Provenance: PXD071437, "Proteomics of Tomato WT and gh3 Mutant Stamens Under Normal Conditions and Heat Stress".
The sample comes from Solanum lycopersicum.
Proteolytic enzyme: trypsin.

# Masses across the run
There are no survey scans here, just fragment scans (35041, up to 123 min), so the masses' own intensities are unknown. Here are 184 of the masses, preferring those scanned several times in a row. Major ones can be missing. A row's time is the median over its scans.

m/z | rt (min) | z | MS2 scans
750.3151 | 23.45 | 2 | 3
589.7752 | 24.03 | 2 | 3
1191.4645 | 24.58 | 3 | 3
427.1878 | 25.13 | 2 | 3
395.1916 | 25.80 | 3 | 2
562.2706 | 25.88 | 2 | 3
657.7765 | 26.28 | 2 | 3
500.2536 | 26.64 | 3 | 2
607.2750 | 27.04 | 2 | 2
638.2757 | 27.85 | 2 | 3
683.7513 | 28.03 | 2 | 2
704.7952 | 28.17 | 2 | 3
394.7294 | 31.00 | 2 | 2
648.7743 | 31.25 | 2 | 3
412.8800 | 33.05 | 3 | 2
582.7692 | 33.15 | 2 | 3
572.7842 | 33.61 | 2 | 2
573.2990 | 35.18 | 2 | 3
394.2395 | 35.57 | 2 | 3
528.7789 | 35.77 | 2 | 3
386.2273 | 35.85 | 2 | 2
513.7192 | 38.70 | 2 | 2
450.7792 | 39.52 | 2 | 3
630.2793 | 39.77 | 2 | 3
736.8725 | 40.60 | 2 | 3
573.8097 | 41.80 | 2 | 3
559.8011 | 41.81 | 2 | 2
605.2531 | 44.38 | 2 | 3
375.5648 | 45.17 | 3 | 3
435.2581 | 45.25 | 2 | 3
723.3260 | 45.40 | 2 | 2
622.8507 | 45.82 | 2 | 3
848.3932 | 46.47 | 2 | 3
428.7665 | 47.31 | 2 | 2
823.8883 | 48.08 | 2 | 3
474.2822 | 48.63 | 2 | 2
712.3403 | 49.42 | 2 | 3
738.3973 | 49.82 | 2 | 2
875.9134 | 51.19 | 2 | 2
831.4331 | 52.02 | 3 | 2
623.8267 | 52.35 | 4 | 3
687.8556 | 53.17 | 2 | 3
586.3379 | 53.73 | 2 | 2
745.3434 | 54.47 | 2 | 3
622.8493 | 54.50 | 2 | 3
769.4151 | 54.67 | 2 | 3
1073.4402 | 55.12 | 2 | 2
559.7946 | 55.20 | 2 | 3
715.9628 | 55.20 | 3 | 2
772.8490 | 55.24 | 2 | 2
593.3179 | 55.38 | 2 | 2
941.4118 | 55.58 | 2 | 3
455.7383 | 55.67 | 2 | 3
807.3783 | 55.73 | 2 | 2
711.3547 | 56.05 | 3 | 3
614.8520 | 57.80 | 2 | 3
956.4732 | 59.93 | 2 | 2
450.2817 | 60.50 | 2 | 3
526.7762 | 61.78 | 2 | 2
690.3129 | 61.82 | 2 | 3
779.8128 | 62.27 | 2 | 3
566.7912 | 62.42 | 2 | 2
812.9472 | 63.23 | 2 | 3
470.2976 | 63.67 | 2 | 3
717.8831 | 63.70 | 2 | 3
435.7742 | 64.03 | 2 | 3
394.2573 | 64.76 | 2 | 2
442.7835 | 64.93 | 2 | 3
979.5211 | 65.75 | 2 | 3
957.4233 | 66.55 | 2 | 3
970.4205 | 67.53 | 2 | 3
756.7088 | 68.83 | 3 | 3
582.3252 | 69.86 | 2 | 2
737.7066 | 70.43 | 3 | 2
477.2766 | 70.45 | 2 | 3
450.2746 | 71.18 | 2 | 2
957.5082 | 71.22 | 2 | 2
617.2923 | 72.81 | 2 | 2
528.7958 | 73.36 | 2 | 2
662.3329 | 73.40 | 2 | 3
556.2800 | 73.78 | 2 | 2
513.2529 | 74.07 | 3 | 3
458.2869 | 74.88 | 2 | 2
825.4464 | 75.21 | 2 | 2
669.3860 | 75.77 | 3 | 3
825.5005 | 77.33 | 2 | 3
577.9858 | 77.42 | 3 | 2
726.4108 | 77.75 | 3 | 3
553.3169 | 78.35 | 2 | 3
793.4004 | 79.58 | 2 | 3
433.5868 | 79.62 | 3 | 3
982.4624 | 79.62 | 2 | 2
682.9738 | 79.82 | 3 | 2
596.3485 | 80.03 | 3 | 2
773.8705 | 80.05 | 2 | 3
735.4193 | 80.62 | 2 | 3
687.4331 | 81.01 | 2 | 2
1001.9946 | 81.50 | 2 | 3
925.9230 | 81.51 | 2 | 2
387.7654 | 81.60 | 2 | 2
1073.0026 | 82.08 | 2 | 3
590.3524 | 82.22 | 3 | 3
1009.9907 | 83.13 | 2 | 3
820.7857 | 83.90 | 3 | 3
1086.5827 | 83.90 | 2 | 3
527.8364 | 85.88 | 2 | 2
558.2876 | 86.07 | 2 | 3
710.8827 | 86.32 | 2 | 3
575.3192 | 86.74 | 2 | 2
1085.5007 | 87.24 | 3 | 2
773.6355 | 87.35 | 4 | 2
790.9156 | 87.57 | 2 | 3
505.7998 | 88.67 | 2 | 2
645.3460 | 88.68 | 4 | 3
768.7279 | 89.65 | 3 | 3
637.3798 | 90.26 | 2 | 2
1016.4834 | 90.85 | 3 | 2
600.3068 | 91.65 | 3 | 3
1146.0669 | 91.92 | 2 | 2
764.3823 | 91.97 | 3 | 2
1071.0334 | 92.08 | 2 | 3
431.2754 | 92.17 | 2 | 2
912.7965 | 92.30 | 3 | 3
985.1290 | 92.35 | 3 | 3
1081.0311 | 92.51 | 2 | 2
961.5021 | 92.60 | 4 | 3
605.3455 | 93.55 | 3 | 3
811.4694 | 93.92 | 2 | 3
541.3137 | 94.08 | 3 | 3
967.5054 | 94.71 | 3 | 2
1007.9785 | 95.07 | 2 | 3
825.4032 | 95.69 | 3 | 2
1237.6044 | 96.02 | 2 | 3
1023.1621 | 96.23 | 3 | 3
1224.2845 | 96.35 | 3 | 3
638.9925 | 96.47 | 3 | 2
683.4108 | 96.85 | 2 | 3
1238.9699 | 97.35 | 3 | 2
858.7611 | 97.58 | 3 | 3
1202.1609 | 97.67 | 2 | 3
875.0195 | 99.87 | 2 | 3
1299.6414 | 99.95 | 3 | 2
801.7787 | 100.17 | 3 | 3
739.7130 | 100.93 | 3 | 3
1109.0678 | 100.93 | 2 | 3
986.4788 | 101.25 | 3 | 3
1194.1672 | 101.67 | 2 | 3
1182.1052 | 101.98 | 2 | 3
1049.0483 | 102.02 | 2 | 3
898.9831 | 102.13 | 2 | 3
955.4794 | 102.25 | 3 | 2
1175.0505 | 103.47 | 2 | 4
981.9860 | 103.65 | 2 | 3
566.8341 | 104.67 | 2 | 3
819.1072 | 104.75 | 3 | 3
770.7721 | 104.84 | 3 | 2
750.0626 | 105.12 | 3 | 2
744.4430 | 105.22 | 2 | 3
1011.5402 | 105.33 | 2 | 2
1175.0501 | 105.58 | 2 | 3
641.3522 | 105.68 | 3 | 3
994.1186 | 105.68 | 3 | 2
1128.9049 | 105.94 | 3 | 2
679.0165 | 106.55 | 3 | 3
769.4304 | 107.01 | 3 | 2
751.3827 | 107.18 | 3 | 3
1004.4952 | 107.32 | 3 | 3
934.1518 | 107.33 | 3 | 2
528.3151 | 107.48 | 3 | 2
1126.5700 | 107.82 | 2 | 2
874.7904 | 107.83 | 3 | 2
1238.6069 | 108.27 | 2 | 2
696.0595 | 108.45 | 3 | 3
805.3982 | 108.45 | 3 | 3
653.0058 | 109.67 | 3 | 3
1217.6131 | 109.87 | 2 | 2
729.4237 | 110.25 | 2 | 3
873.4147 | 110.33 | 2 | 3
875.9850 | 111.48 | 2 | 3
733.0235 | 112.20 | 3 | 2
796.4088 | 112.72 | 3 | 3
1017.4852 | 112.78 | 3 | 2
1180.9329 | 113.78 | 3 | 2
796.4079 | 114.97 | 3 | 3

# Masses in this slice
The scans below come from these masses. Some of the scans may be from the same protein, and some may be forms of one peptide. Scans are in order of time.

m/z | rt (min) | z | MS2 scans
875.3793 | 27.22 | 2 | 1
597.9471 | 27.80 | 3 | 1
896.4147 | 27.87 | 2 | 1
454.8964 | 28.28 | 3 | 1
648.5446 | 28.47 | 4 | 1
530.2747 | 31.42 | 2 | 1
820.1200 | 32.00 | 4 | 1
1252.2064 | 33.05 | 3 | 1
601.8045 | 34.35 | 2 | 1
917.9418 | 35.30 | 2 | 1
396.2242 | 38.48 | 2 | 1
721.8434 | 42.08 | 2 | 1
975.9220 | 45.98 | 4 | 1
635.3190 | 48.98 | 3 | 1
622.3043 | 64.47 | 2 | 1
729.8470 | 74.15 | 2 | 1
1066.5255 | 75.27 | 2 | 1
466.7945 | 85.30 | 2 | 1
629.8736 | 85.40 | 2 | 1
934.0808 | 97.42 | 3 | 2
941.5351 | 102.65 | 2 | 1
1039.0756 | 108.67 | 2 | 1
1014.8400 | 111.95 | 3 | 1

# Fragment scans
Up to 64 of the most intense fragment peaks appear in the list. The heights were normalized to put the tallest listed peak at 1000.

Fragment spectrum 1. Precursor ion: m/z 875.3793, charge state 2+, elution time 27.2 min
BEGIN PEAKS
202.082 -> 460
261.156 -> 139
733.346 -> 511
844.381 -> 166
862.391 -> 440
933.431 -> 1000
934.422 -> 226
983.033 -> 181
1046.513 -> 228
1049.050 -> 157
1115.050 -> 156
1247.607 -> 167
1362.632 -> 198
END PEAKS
Sequences that fit: {"NSGEDSNLAEGTNEANK": "very strong"}
From: Dentin sialophosphoprotein-like (A0A3Q7FCM8)
Matched peaks:
933.431 → y9
733.346 → y7
202.082 → b2
862.391 → y8
1046.513 → y10
844.381 → y8-18
261.156 → y2

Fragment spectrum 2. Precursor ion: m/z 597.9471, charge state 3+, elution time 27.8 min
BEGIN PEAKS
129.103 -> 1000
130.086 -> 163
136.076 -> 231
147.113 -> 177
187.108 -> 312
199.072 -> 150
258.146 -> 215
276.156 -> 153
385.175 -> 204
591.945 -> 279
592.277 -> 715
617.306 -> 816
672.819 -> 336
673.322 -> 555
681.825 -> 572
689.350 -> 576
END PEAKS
Sequences that fit: {"QSDVEGEETKDQGLEK": "strong"}
From: Dentin sialophosphoprotein-like (A0A3Q7FCM8)
Matched peaks:
129.103 → y1-18
617.306 → y11^2
592.277 → prec-17^3
689.350 → y6
681.825 → y12^2
672.819 → y12-18^2
591.945 → prec-18^3
258.146 → y2-18
147.113 → y1
130.086 → y1-17
276.156 → y2
199.072 → b2-17

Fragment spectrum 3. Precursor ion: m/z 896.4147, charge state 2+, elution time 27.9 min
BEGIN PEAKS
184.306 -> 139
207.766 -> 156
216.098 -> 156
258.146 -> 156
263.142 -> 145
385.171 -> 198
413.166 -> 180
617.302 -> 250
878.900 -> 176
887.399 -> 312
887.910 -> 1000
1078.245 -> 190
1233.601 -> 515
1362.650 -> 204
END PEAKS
Sequences that fit: {"QSDVEGEETKDQGLEK": "weak"}
From: Dentin sialophosphoprotein-like (A0A3Q7FCM8), if the peptide is right
Matched peaks:
887.910 → prec-17^2
1233.601 → y11
887.399 → prec-18^2
617.302 → y11^2
1362.650 → y12
413.166 → b4-17
216.098 → b2
258.146 → y2-18

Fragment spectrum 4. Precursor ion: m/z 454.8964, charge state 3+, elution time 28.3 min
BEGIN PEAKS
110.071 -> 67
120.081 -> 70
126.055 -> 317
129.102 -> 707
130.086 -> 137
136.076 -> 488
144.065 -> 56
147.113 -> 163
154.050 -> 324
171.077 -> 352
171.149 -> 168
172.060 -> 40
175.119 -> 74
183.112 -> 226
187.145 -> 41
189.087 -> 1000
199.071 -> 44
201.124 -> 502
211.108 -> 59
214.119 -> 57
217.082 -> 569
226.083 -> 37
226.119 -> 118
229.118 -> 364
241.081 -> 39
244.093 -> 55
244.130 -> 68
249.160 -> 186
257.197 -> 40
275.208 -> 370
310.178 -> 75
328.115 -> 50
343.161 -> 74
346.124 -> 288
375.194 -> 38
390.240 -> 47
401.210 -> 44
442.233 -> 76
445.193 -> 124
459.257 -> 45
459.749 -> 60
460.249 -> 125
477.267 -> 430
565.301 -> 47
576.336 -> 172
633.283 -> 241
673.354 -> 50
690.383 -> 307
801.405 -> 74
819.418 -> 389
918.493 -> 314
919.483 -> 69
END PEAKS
Sequences that fit: {"SEEVVENVSDKK": "very strong"}
From: Dentin sialophosphoprotein-like (A0A3Q7FCM8)
Matched peaks:
189.087 → a2
129.102 → y1-18
217.082 → b2
201.124 → internal-EV-28
477.267 → y4
819.418 → y7
275.208 → y2
229.118 → internal-EV
918.493 → y8
690.383 → y6
346.124 → b3
576.336 → y5
147.113 → y1
130.086 → y1-17
445.193 → b4
442.233 → internal-VVEN
801.405 → y7-18
343.161 → internal-VEN
244.130 → internal-DK
459.749 → y8^2
211.108 → internal-EV-18
214.119 → internal-NV
244.093 → internal-EN
328.115 → b3-18
673.354 → y6-17
459.257 → y4-18
401.210 → y7-18^2
199.071 → b2-18
257.197 → y2-18
226.083 → internal-EN-18

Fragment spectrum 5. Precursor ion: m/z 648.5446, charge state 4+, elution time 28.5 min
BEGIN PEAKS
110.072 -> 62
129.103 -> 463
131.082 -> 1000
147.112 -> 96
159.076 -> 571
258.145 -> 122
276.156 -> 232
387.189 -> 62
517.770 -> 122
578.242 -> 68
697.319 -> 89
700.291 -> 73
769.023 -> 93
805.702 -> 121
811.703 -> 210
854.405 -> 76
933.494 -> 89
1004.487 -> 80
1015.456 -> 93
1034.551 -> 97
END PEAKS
Sequences that fit: {"SAEDSEHKGASVDEDTGTEKIEEK": "strong"}
From: Dentin sialophosphoprotein-like (A0A3Q7FCM8)
Matched peaks:
131.082 → a2
159.076 → b2
129.103 → y1-18
276.156 → y2
811.703 → y22^3
258.145 → y2-18
517.770 → y9^2
1034.551 → y9
147.112 → y1
697.319 → y12^2
933.494 → y8
854.405 → y16^2
387.189 → y3-18
110.072 → imm H

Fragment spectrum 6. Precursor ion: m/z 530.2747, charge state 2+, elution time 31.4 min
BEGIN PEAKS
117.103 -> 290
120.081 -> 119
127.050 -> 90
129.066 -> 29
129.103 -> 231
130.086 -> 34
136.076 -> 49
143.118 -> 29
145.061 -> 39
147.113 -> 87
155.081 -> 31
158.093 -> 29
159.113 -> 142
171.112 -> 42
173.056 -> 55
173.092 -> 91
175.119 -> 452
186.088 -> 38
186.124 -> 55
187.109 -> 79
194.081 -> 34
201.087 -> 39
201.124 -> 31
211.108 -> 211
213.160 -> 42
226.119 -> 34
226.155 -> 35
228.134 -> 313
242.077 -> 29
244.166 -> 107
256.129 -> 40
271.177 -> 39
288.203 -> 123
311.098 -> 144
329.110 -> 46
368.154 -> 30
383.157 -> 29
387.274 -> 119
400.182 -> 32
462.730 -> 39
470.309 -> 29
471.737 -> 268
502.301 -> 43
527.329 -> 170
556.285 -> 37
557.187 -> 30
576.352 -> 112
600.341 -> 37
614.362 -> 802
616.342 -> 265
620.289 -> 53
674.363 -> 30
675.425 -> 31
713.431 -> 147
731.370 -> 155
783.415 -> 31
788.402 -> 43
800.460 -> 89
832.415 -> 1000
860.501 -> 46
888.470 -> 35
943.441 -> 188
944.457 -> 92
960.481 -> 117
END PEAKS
Sequences that fit: {"VQTDNDVIR": "very strong"}
From: Dentin sialophosphoprotein-like (A0A3Q7FCM8)
Matched peaks:
832.415 → y7
175.119 → y1
228.134 → b2
471.737 → y8-18^2
616.342 → y5
211.108 → b2-17
943.441 → y8-17
731.370 → y6
288.203 → y2
387.274 → y3
960.481 → y8
502.301 → y4
213.160 → internal-VI
271.177 → y2-17
158.093 → y1-17

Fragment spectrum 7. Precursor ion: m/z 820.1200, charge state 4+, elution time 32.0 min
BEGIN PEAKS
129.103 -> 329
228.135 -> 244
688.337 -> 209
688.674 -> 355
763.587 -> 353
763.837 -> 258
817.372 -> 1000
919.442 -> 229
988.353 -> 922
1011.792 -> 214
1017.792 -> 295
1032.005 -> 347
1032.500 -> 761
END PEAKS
Sequences that fit: {"INPSNDNDETDPKLTDSSTSNSKPDDSQQK": "weak"}
From: Dentin sialophosphoprotein-like (A0A3Q7FCM8), if the peptide is right
Matched peaks:
817.372 → y7
1032.500 → y9
688.674 → y19^3 isotope
1032.005 → y19^2
129.103 → y1-18
228.135 → b2
688.337 → y19^3

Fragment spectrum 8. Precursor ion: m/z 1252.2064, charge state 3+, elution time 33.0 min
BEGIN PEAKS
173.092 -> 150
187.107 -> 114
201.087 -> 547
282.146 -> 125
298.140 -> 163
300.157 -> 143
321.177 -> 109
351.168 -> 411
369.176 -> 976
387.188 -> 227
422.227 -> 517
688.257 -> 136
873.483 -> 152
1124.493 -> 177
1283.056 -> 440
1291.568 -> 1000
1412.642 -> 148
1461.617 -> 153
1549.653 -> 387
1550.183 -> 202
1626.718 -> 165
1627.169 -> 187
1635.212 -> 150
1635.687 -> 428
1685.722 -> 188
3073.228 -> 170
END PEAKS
Sequences that fit: {"EAVSVGDGTQNDPNEQQSEKNDSNSSGNEESVTSSK": "weak"}
From: Dentin sialophosphoprotein-like (A0A3Q7FCM8), if the peptide is right
Matched peaks:
1291.568 → y24^2
369.176 → b4-18
201.087 → b2
422.227 → y4
1283.056 → y24-17^2
387.188 → b4
1124.493 → y11
1461.617 → y27-17^2
173.092 → a2
300.157 → b3
282.146 → b3-18
187.107 → internal-VS
321.177 → y3

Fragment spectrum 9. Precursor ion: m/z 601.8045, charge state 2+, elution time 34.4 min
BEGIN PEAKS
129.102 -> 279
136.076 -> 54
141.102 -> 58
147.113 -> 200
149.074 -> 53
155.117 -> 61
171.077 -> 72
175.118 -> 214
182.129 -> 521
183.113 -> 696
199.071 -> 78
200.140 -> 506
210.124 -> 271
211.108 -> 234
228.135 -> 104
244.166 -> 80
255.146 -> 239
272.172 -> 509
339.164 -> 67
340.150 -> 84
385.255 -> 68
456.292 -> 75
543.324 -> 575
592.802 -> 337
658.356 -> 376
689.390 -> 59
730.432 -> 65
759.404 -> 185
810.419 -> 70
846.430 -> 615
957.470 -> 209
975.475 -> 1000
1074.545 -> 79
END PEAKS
Sequences that fit: {"QVESTDSAIPR": "very strong"}
From: Dentin sialophosphoprotein-like (A0A3Q7FCM8)
Matched peaks:
975.475 → y9
846.430 → y8
543.324 → y5
272.172 → y2
200.140 → a2
658.356 → y6
592.802 → prec-18^2
210.124 → b2-18
255.146 → y2-17
211.108 → b2-17
175.118 → y1
957.470 → y9-18
759.404 → y7
228.135 → b2
340.150 → b3-17
1074.545 → y10
456.292 → y4
385.255 → y3
339.164 → b3-18

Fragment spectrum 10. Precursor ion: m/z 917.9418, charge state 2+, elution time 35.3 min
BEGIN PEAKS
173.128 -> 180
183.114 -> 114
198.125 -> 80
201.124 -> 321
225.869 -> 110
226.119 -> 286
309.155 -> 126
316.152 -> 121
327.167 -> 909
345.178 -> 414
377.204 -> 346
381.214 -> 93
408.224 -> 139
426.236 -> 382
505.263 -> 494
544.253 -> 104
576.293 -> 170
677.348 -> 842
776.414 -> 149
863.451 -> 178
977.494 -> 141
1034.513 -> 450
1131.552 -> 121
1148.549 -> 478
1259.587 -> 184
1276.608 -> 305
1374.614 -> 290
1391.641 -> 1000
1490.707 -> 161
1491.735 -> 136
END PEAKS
Sequences that fit: {"GSVTVDQNGNSVTAGATEK": "very strong"}
From: Dentin sialophosphoprotein-like (A0A3Q7FCM8)
Matched peaks:
1391.641 → y14
327.167 → b4-18
677.348 → y7
505.263 → y5
1148.549 → y12
1034.513 → y11
345.178 → b4
426.236 → b5-18
377.204 → y3
201.124 → internal-VT
1276.608 → y13
1374.614 → y14-17
226.119 → b3-18
1259.587 → b13
173.128 → internal-VT-28
863.451 → y9
576.293 → y6
1490.707 → y15
776.414 → y8
977.494 → y10
316.152 → internal-TVD
183.114 → internal-VT-18

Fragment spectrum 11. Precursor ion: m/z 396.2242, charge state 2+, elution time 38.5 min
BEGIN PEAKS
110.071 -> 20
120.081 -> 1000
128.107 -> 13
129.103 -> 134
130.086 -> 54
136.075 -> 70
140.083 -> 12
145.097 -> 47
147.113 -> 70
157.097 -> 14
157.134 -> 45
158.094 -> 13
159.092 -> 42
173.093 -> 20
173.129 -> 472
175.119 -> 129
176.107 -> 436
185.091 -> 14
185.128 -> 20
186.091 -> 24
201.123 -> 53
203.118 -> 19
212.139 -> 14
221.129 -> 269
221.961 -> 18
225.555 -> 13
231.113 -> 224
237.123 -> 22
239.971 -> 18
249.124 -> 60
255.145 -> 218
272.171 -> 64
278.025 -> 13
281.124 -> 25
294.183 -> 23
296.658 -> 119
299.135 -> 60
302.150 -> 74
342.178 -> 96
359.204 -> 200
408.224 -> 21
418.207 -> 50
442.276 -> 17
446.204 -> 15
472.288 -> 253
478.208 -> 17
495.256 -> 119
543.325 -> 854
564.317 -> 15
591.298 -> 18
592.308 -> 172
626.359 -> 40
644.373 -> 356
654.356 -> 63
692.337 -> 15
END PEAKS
Sequences that fit: {"FTAISPR": "very strong"}
From: DUF642 domain-containing protein (LOC101268115, A0A3Q7GZQ3)
Matched peaks:
120.081 → imm F
543.325 → y5
173.129 → internal-IS-28
644.373 → y6
221.129 → a2
472.288 → y4
231.113 → b2-18
255.145 → y2-17
359.204 → y3
175.119 → y1
342.178 → y3-17
302.150 → b3-18
272.171 → y2
249.124 → b2
201.123 → internal-IS
145.097 → internal-TA-28
157.134 → internal-AI-28
626.359 → y6-18
185.128 → internal-AI
173.093 → internal-TA
185.091 → internal-SP
157.097 → internal-SP-28
158.094 → y1-17

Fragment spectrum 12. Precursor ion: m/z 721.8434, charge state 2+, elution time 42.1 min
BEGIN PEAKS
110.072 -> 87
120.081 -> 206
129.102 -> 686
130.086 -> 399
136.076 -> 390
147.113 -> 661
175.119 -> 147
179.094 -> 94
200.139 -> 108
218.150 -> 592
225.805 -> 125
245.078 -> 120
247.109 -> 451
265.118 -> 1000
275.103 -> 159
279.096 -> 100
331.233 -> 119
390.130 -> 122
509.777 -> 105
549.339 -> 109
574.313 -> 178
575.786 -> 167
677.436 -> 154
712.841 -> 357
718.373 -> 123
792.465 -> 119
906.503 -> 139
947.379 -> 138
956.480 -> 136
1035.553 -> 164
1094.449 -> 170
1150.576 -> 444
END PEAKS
Sequences that fit: {"EYDENDKAFLAK": "very strong"}
From: Translation machinery associated TMA7 (A0A3Q7J936)
Matched peaks:
265.118 → a2
129.102 → y1-18
147.113 → y1
218.150 → y2
1150.576 → y10
130.086 → y1-17
136.076 → imm Y
712.841 → prec-18^2
120.081 → imm F
1094.449 → b9-18
575.786 → y10^2
1035.553 → y9
275.103 → b2-18
677.436 → y6
906.503 → y8
947.379 → b8-18
390.130 → b3-18
245.078 → internal-DE
792.465 → y7
331.233 → y3
549.339 → y5
200.139 → y2-18
279.096 → internal-YD

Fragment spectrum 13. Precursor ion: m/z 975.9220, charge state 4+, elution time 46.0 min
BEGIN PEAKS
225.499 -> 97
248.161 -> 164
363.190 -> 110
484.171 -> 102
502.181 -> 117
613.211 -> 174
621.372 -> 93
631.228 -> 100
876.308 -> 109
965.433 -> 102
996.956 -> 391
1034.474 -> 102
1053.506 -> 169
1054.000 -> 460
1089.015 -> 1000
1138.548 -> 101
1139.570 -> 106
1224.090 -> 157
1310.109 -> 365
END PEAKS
Sequences that fit: {"ETSDSENMTGTEGDGNVALNNEEESKKGEDELQDTK": "strong"}
From: Dentin sialophosphoprotein-like (A0A3Q7FCM8)
Matched peaks:
1089.015 → y19^2
996.956 → y17^2
1310.109 → y24^2
1053.506 → y18^2
248.161 → y2
1224.090 → y22^2
502.181 → b5-18
363.190 → y3
876.308 → b8-18
1034.474 → y9
1138.548 → y20^2
631.228 → b6-18

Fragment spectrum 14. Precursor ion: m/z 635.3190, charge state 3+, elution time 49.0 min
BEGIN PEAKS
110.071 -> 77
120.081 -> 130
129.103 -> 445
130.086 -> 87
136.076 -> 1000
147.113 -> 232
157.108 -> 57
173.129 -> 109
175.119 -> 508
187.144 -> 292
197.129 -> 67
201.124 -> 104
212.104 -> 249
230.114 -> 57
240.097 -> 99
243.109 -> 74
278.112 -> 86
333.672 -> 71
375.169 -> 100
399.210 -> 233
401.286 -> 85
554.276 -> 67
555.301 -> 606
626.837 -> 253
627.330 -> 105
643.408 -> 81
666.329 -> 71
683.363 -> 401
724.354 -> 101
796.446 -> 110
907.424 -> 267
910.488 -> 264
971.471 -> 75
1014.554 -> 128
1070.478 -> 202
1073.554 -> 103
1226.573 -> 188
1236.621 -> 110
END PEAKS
Sequences that fit: {"LTQNPNYYNLQGVSHR": "very strong"}
From: RNA helicase (LOC101255504, A0A3Q7H1V0)
Matched peaks:
136.076 → imm Y
555.301 → y5
175.119 → y1
683.363 → y6
187.144 → a2
910.488 → y8
212.104 → internal-NP
399.210 → y3
796.446 → y7
1236.621 → y10
1073.554 → y9
724.354 → y12^2
375.169 → internal-PNY
278.112 → internal-NY
110.071 → imm H
243.109 → internal-QN
333.672 → y6-17^2
666.329 → y6-17
197.129 → b2-18
230.114 → internal-TQ
157.108 → y1-18

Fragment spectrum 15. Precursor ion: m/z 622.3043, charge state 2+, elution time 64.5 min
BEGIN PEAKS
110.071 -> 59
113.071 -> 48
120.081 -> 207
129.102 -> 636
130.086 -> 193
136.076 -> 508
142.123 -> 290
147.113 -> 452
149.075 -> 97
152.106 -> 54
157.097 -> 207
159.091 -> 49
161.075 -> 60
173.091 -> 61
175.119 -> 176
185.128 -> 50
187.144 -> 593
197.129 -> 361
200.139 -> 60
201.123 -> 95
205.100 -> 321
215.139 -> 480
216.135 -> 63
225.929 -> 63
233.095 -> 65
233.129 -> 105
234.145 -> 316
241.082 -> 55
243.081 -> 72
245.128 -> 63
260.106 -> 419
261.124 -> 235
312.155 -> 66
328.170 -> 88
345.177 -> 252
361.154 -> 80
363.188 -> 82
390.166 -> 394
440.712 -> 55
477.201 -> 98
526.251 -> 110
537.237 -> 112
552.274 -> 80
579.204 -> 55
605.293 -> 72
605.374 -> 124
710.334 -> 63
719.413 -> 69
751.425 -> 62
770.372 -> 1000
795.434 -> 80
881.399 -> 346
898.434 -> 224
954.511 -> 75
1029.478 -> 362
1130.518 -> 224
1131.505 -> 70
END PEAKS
Sequences that fit: {"ITMQFPYESK": "very strong"}
From: DUF642 domain-containing protein (LOC101268115, A0A3Q7GZQ3)
Matched peaks:
770.372 → y6
129.102 → y1-18
187.144 → a2
136.076 → imm Y
215.139 → b2
147.113 → y1
260.106 → internal-MQ
390.166 → internal-PYE
1029.478 → y8
197.129 → b2-18
881.399 → y7-17
205.100 → internal-TM-28
234.145 → y2
345.177 → y3-18
261.124 → internal-PY
898.434 → y7
1130.518 → y9
120.081 → imm F
130.086 → y1-17
537.237 → internal-FPYE
526.251 → y4
233.129 → internal-PY-28
477.201 → internal-PYES
328.170 → b3-18
363.188 → y3
361.154 → internal-TMQ
605.293 → y5-18
312.155 → y5^2
233.095 → internal-TM
216.135 → y2-18
245.128 → internal-FP
440.712 → y7-18^2

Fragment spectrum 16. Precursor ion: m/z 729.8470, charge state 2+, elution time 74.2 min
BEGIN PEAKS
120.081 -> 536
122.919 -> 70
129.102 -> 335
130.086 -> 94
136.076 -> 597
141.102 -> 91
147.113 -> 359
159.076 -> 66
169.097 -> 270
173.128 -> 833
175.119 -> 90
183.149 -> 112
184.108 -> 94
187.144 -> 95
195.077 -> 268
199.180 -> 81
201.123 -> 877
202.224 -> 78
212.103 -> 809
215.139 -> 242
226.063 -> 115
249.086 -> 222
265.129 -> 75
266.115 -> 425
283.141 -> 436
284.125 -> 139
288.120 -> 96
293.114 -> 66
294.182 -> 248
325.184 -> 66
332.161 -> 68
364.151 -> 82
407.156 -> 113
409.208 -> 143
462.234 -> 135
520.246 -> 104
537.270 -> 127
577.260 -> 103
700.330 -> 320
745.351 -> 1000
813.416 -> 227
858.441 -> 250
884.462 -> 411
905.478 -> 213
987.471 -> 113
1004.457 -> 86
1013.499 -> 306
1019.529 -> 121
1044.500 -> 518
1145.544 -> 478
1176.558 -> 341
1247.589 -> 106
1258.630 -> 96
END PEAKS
Sequences that fit: {"NPAYEALYQDFK": "very strong"}
From: RNA helicase (LOC101255504, A0A3Q7H1V0)
Matched peaks:
212.103 → b2
136.076 → imm Y
120.081 → imm F
283.141 → b3
266.115 → b3-17
884.462 → y7
147.113 → y1
1176.558 → y9
129.102 → y1-18
700.330 → y5
1013.499 → y8
169.097 → internal-PA
195.077 → b2-17
294.182 → y2
813.416 → y6
409.208 → y3
537.270 → y4
407.156 → internal-YQD
1247.589 → y10
520.246 → y4-17
184.108 → a2
130.086 → y1-17
141.102 → internal-PA-28
364.151 → internal-AYE
265.129 → b3-18
332.161 → internal-PAY
293.114 → internal-YE
Probable second peptide in the scan: SIITGELPADWEK, charge 2, m/z 729.88; its peaks: b2 201.123, y3 462.234, y4 577.260, y6 745.351, y7 858.441, y9 1044.500, y10 1145.544, y11 1258.630

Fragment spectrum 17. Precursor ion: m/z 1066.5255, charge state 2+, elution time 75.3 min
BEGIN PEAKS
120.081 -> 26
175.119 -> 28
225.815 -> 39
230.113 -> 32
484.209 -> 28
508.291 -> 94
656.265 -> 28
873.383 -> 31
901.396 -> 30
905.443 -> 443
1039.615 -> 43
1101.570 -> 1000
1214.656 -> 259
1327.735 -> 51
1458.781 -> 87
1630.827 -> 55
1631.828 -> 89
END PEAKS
Sequences that fit: {"SGQTQGDMLLPVPQGDYAVR": "strong"}
From: DUF642 domain-containing protein (LOC101268115, A0A3Q7GZQ3)
Matched peaks:
1101.570 → y10
905.443 → y8
1214.656 → y11
508.291 → y4
1631.828 → y15 isotope
1458.781 → y13
1630.827 → y15
1327.735 → y12
230.113 → internal-QT
175.119 → y1
656.265 → b7-18

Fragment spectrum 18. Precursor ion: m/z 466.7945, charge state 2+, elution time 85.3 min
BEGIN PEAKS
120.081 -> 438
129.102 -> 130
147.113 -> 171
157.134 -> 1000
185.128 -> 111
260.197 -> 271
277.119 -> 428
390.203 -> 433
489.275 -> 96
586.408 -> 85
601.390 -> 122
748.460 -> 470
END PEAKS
Sequences that fit: {"ALFEIVLK": "very strong"}
From: RNA helicase (LOC101255504, A0A3Q7H1V0)
Matched peaks:
157.134 → a2
748.460 → y6
120.081 → imm F
390.203 → internal-LFE
277.119 → internal-FE
260.197 → y2
147.113 → y1
129.102 → y1-18
601.390 → y5
185.128 → b2

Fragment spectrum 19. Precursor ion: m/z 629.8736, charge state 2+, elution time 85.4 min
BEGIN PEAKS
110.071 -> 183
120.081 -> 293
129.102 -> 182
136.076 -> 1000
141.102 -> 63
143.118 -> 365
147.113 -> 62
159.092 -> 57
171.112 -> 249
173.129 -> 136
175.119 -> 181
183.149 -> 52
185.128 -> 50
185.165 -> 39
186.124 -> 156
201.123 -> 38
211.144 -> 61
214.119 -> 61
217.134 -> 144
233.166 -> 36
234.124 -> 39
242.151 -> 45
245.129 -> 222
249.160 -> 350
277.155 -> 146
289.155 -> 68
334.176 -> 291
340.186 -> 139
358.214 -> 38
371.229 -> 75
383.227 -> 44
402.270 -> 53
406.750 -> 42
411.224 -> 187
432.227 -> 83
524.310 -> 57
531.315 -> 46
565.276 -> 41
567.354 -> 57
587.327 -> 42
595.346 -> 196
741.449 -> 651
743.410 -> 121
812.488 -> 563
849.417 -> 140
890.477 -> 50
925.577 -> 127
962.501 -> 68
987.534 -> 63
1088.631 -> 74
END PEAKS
Sequences that fit: {"AVYIAPLEALAK": "very strong"}
From: RNA helicase (LOC101255504, A0A3Q7H1V0)
Matched peaks:
136.076 → imm Y
741.449 → y7
812.488 → y8
143.118 → a2
249.160 → internal-YI-28
334.176 → b3
171.112 → b2
595.346 → internal-PLEALA
411.224 → internal-APLE
129.102 → y1-18
277.155 → internal-YI
340.186 → internal-PLE
925.577 → y9
371.229 → y7^2
1088.631 → y10
147.113 → y1
211.144 → internal-PL
524.310 → internal-PLEAL
402.270 → y4
183.149 → internal-PL-28
185.128 → internal-IA
531.315 → y5
406.750 → y8^2
201.123 → y2-17
Probable second peptide in the scan: TGIPFLPTPMGK, charge 2, m/z 629.85; its peaks: y4 432.227, y7 743.410, y8 890.477, y9 987.534

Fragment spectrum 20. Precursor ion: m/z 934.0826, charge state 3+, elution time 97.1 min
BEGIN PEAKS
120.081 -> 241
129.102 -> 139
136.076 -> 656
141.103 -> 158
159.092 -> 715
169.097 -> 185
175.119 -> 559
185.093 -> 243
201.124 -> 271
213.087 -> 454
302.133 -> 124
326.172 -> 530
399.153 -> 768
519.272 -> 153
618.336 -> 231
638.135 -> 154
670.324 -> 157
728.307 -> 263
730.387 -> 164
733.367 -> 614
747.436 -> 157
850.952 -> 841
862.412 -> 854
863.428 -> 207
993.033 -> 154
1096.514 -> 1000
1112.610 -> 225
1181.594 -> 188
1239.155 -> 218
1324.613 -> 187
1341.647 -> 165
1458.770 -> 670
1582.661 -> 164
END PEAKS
Sequences that fit: none found

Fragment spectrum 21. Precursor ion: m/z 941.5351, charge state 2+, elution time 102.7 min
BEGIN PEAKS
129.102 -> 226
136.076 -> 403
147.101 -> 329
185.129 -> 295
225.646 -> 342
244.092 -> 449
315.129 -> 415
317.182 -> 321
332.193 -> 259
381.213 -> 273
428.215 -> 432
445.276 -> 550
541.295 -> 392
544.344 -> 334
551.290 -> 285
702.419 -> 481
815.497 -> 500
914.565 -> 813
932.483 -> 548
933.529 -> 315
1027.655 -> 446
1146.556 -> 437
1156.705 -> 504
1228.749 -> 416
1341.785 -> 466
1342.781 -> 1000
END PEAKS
Sequences that fit: {"LADQLNAEIVLGTVLNAK": "very strong"}
From: RNA helicase (LOC101255504, A0A3Q7H1V0)
Matched peaks:
914.565 → y9
445.276 → y4
1156.705 → y11
815.497 → y8
702.419 → y7
1341.785 → y13
244.092 → internal-DQ
1027.655 → y10
428.215 → b4
315.129 → internal-ADQ
541.295 → b5
544.344 → y5
185.129 → b2
332.193 → y3
129.102 → y1-18

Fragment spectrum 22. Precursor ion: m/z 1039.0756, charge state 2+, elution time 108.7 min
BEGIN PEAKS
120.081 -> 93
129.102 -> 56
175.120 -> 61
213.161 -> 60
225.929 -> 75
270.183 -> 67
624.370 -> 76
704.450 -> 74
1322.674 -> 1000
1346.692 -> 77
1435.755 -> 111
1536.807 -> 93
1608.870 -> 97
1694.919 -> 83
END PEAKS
Sequences that fit: {"LVGLSATLPNYEDVAVFLR": "strong"}
From: RNA helicase (LOC101255504, A0A3Q7H1V0)
Matched peaks:
1322.674 → y11
1435.755 → y12
1536.807 → y13
120.081 → imm F
624.370 → b7-18
704.450 → y6
270.183 → b3
175.120 → y1
213.161 → b2

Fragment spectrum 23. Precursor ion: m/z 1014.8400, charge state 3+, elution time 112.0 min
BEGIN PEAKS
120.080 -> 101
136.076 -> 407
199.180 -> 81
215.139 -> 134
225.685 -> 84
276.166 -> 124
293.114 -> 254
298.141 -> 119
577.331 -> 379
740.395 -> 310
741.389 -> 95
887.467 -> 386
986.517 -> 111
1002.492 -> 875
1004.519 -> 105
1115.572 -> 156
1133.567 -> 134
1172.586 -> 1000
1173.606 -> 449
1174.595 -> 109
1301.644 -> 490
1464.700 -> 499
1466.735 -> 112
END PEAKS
Sequences that fit: no confident match

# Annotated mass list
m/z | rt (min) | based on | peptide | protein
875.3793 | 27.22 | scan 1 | NSGEDSNLAEGTNEANK | Dentin sialophosphoprotein-like (A0A3Q7FCM8)
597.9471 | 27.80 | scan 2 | QSDVEGEETKDQGLEK | Dentin sialophosphoprotein-like (A0A3Q7FCM8)
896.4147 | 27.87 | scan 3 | QSDVEGEETKDQGLEK (uncertain) | Dentin sialophosphoprotein-like (A0A3Q7FCM8), if the peptide is right
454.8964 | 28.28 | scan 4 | SEEVVENVSDKK | Dentin sialophosphoprotein-like (A0A3Q7FCM8)
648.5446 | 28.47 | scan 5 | SAEDSEHKGASVDEDTGTEKIEEK | Dentin sialophosphoprotein-like (A0A3Q7FCM8)
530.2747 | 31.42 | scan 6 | VQTDNDVIR | Dentin sialophosphoprotein-like (A0A3Q7FCM8)
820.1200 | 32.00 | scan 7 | INPSNDNDETDPKLTDSSTSNSKPDDSQQK (uncertain) | Dentin sialophosphoprotein-like (A0A3Q7FCM8), if the peptide is right
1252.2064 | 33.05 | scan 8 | EAVSVGDGTQNDPNEQQSEKNDSNSSGNEESVTSSK (uncertain) | Dentin sialophosphoprotein-like (A0A3Q7FCM8), if the peptide is right
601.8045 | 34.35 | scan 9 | QVESTDSAIPR | Dentin sialophosphoprotein-like (A0A3Q7FCM8)
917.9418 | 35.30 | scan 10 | GSVTVDQNGNSVTAGATEK | Dentin sialophosphoprotein-like (A0A3Q7FCM8)
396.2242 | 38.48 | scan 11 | FTAISPR | DUF642 domain-containing protein (A0A3Q7GZQ3)
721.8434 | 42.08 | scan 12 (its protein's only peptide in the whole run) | EYDENDKAFLAK | Translation machinery associated TMA7 (A0A3Q7J936) (rests on one peptide)
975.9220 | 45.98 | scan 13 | ETSDSENMTGTEGDGNVALNNEEESKKGEDELQDTK | Dentin sialophosphoprotein-like (A0A3Q7FCM8)
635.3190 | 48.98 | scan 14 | LTQNPNYYNLQGVSHR | RNA helicase (A0A3Q7H1V0)
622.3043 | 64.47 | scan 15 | ITMQFPYESK | DUF642 domain-containing protein (A0A3Q7GZQ3)
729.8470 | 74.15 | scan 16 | NPAYEALYQDFK | RNA helicase (A0A3Q7H1V0)
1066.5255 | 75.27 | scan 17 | SGQTQGDMLLPVPQGDYAVR | DUF642 domain-containing protein (A0A3Q7GZQ3)
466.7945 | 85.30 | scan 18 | ALFEIVLK | RNA helicase (A0A3Q7H1V0)
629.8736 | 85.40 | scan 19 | AVYIAPLEALAK | RNA helicase (A0A3Q7H1V0)
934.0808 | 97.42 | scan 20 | not assigned | -
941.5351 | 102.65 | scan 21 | LADQLNAEIVLGTVLNAK | RNA helicase (A0A3Q7H1V0)
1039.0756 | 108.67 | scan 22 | LVGLSATLPNYEDVAVFLR | RNA helicase (A0A3Q7H1V0)
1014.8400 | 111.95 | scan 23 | not assigned | -

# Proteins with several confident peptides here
- Scans 1, 2, 4, 5, 6, 9, 10 and 13: 8 peptides of Dentin sialophosphoprotein-like (A0A3Q7FCM8). These scans cover residues 58-66, 114-137, 195-210, 242-253, 332-367, 524-540, 665-683 and 740-750 of its 777 residues. Scans 3, 7 and 8 may belong here too.
- Scans 11, 15 and 17: 3 peptides of DUF642 domain-containing protein (LOC101268115, A0A3Q7GZQ3). These scans cover residues 65-84, 306-315 and 327-333 of its 372 residues.
- Scans 14, 16, 18, 19, 21 and 22: 6 peptides of RNA helicase (LOC101255504, A0A3Q7H1V0). These scans cover residues 677-695, 926-943, 1123-1130, 1343-1354, 1406-1417 and 1796-1811 of its 2174 residues.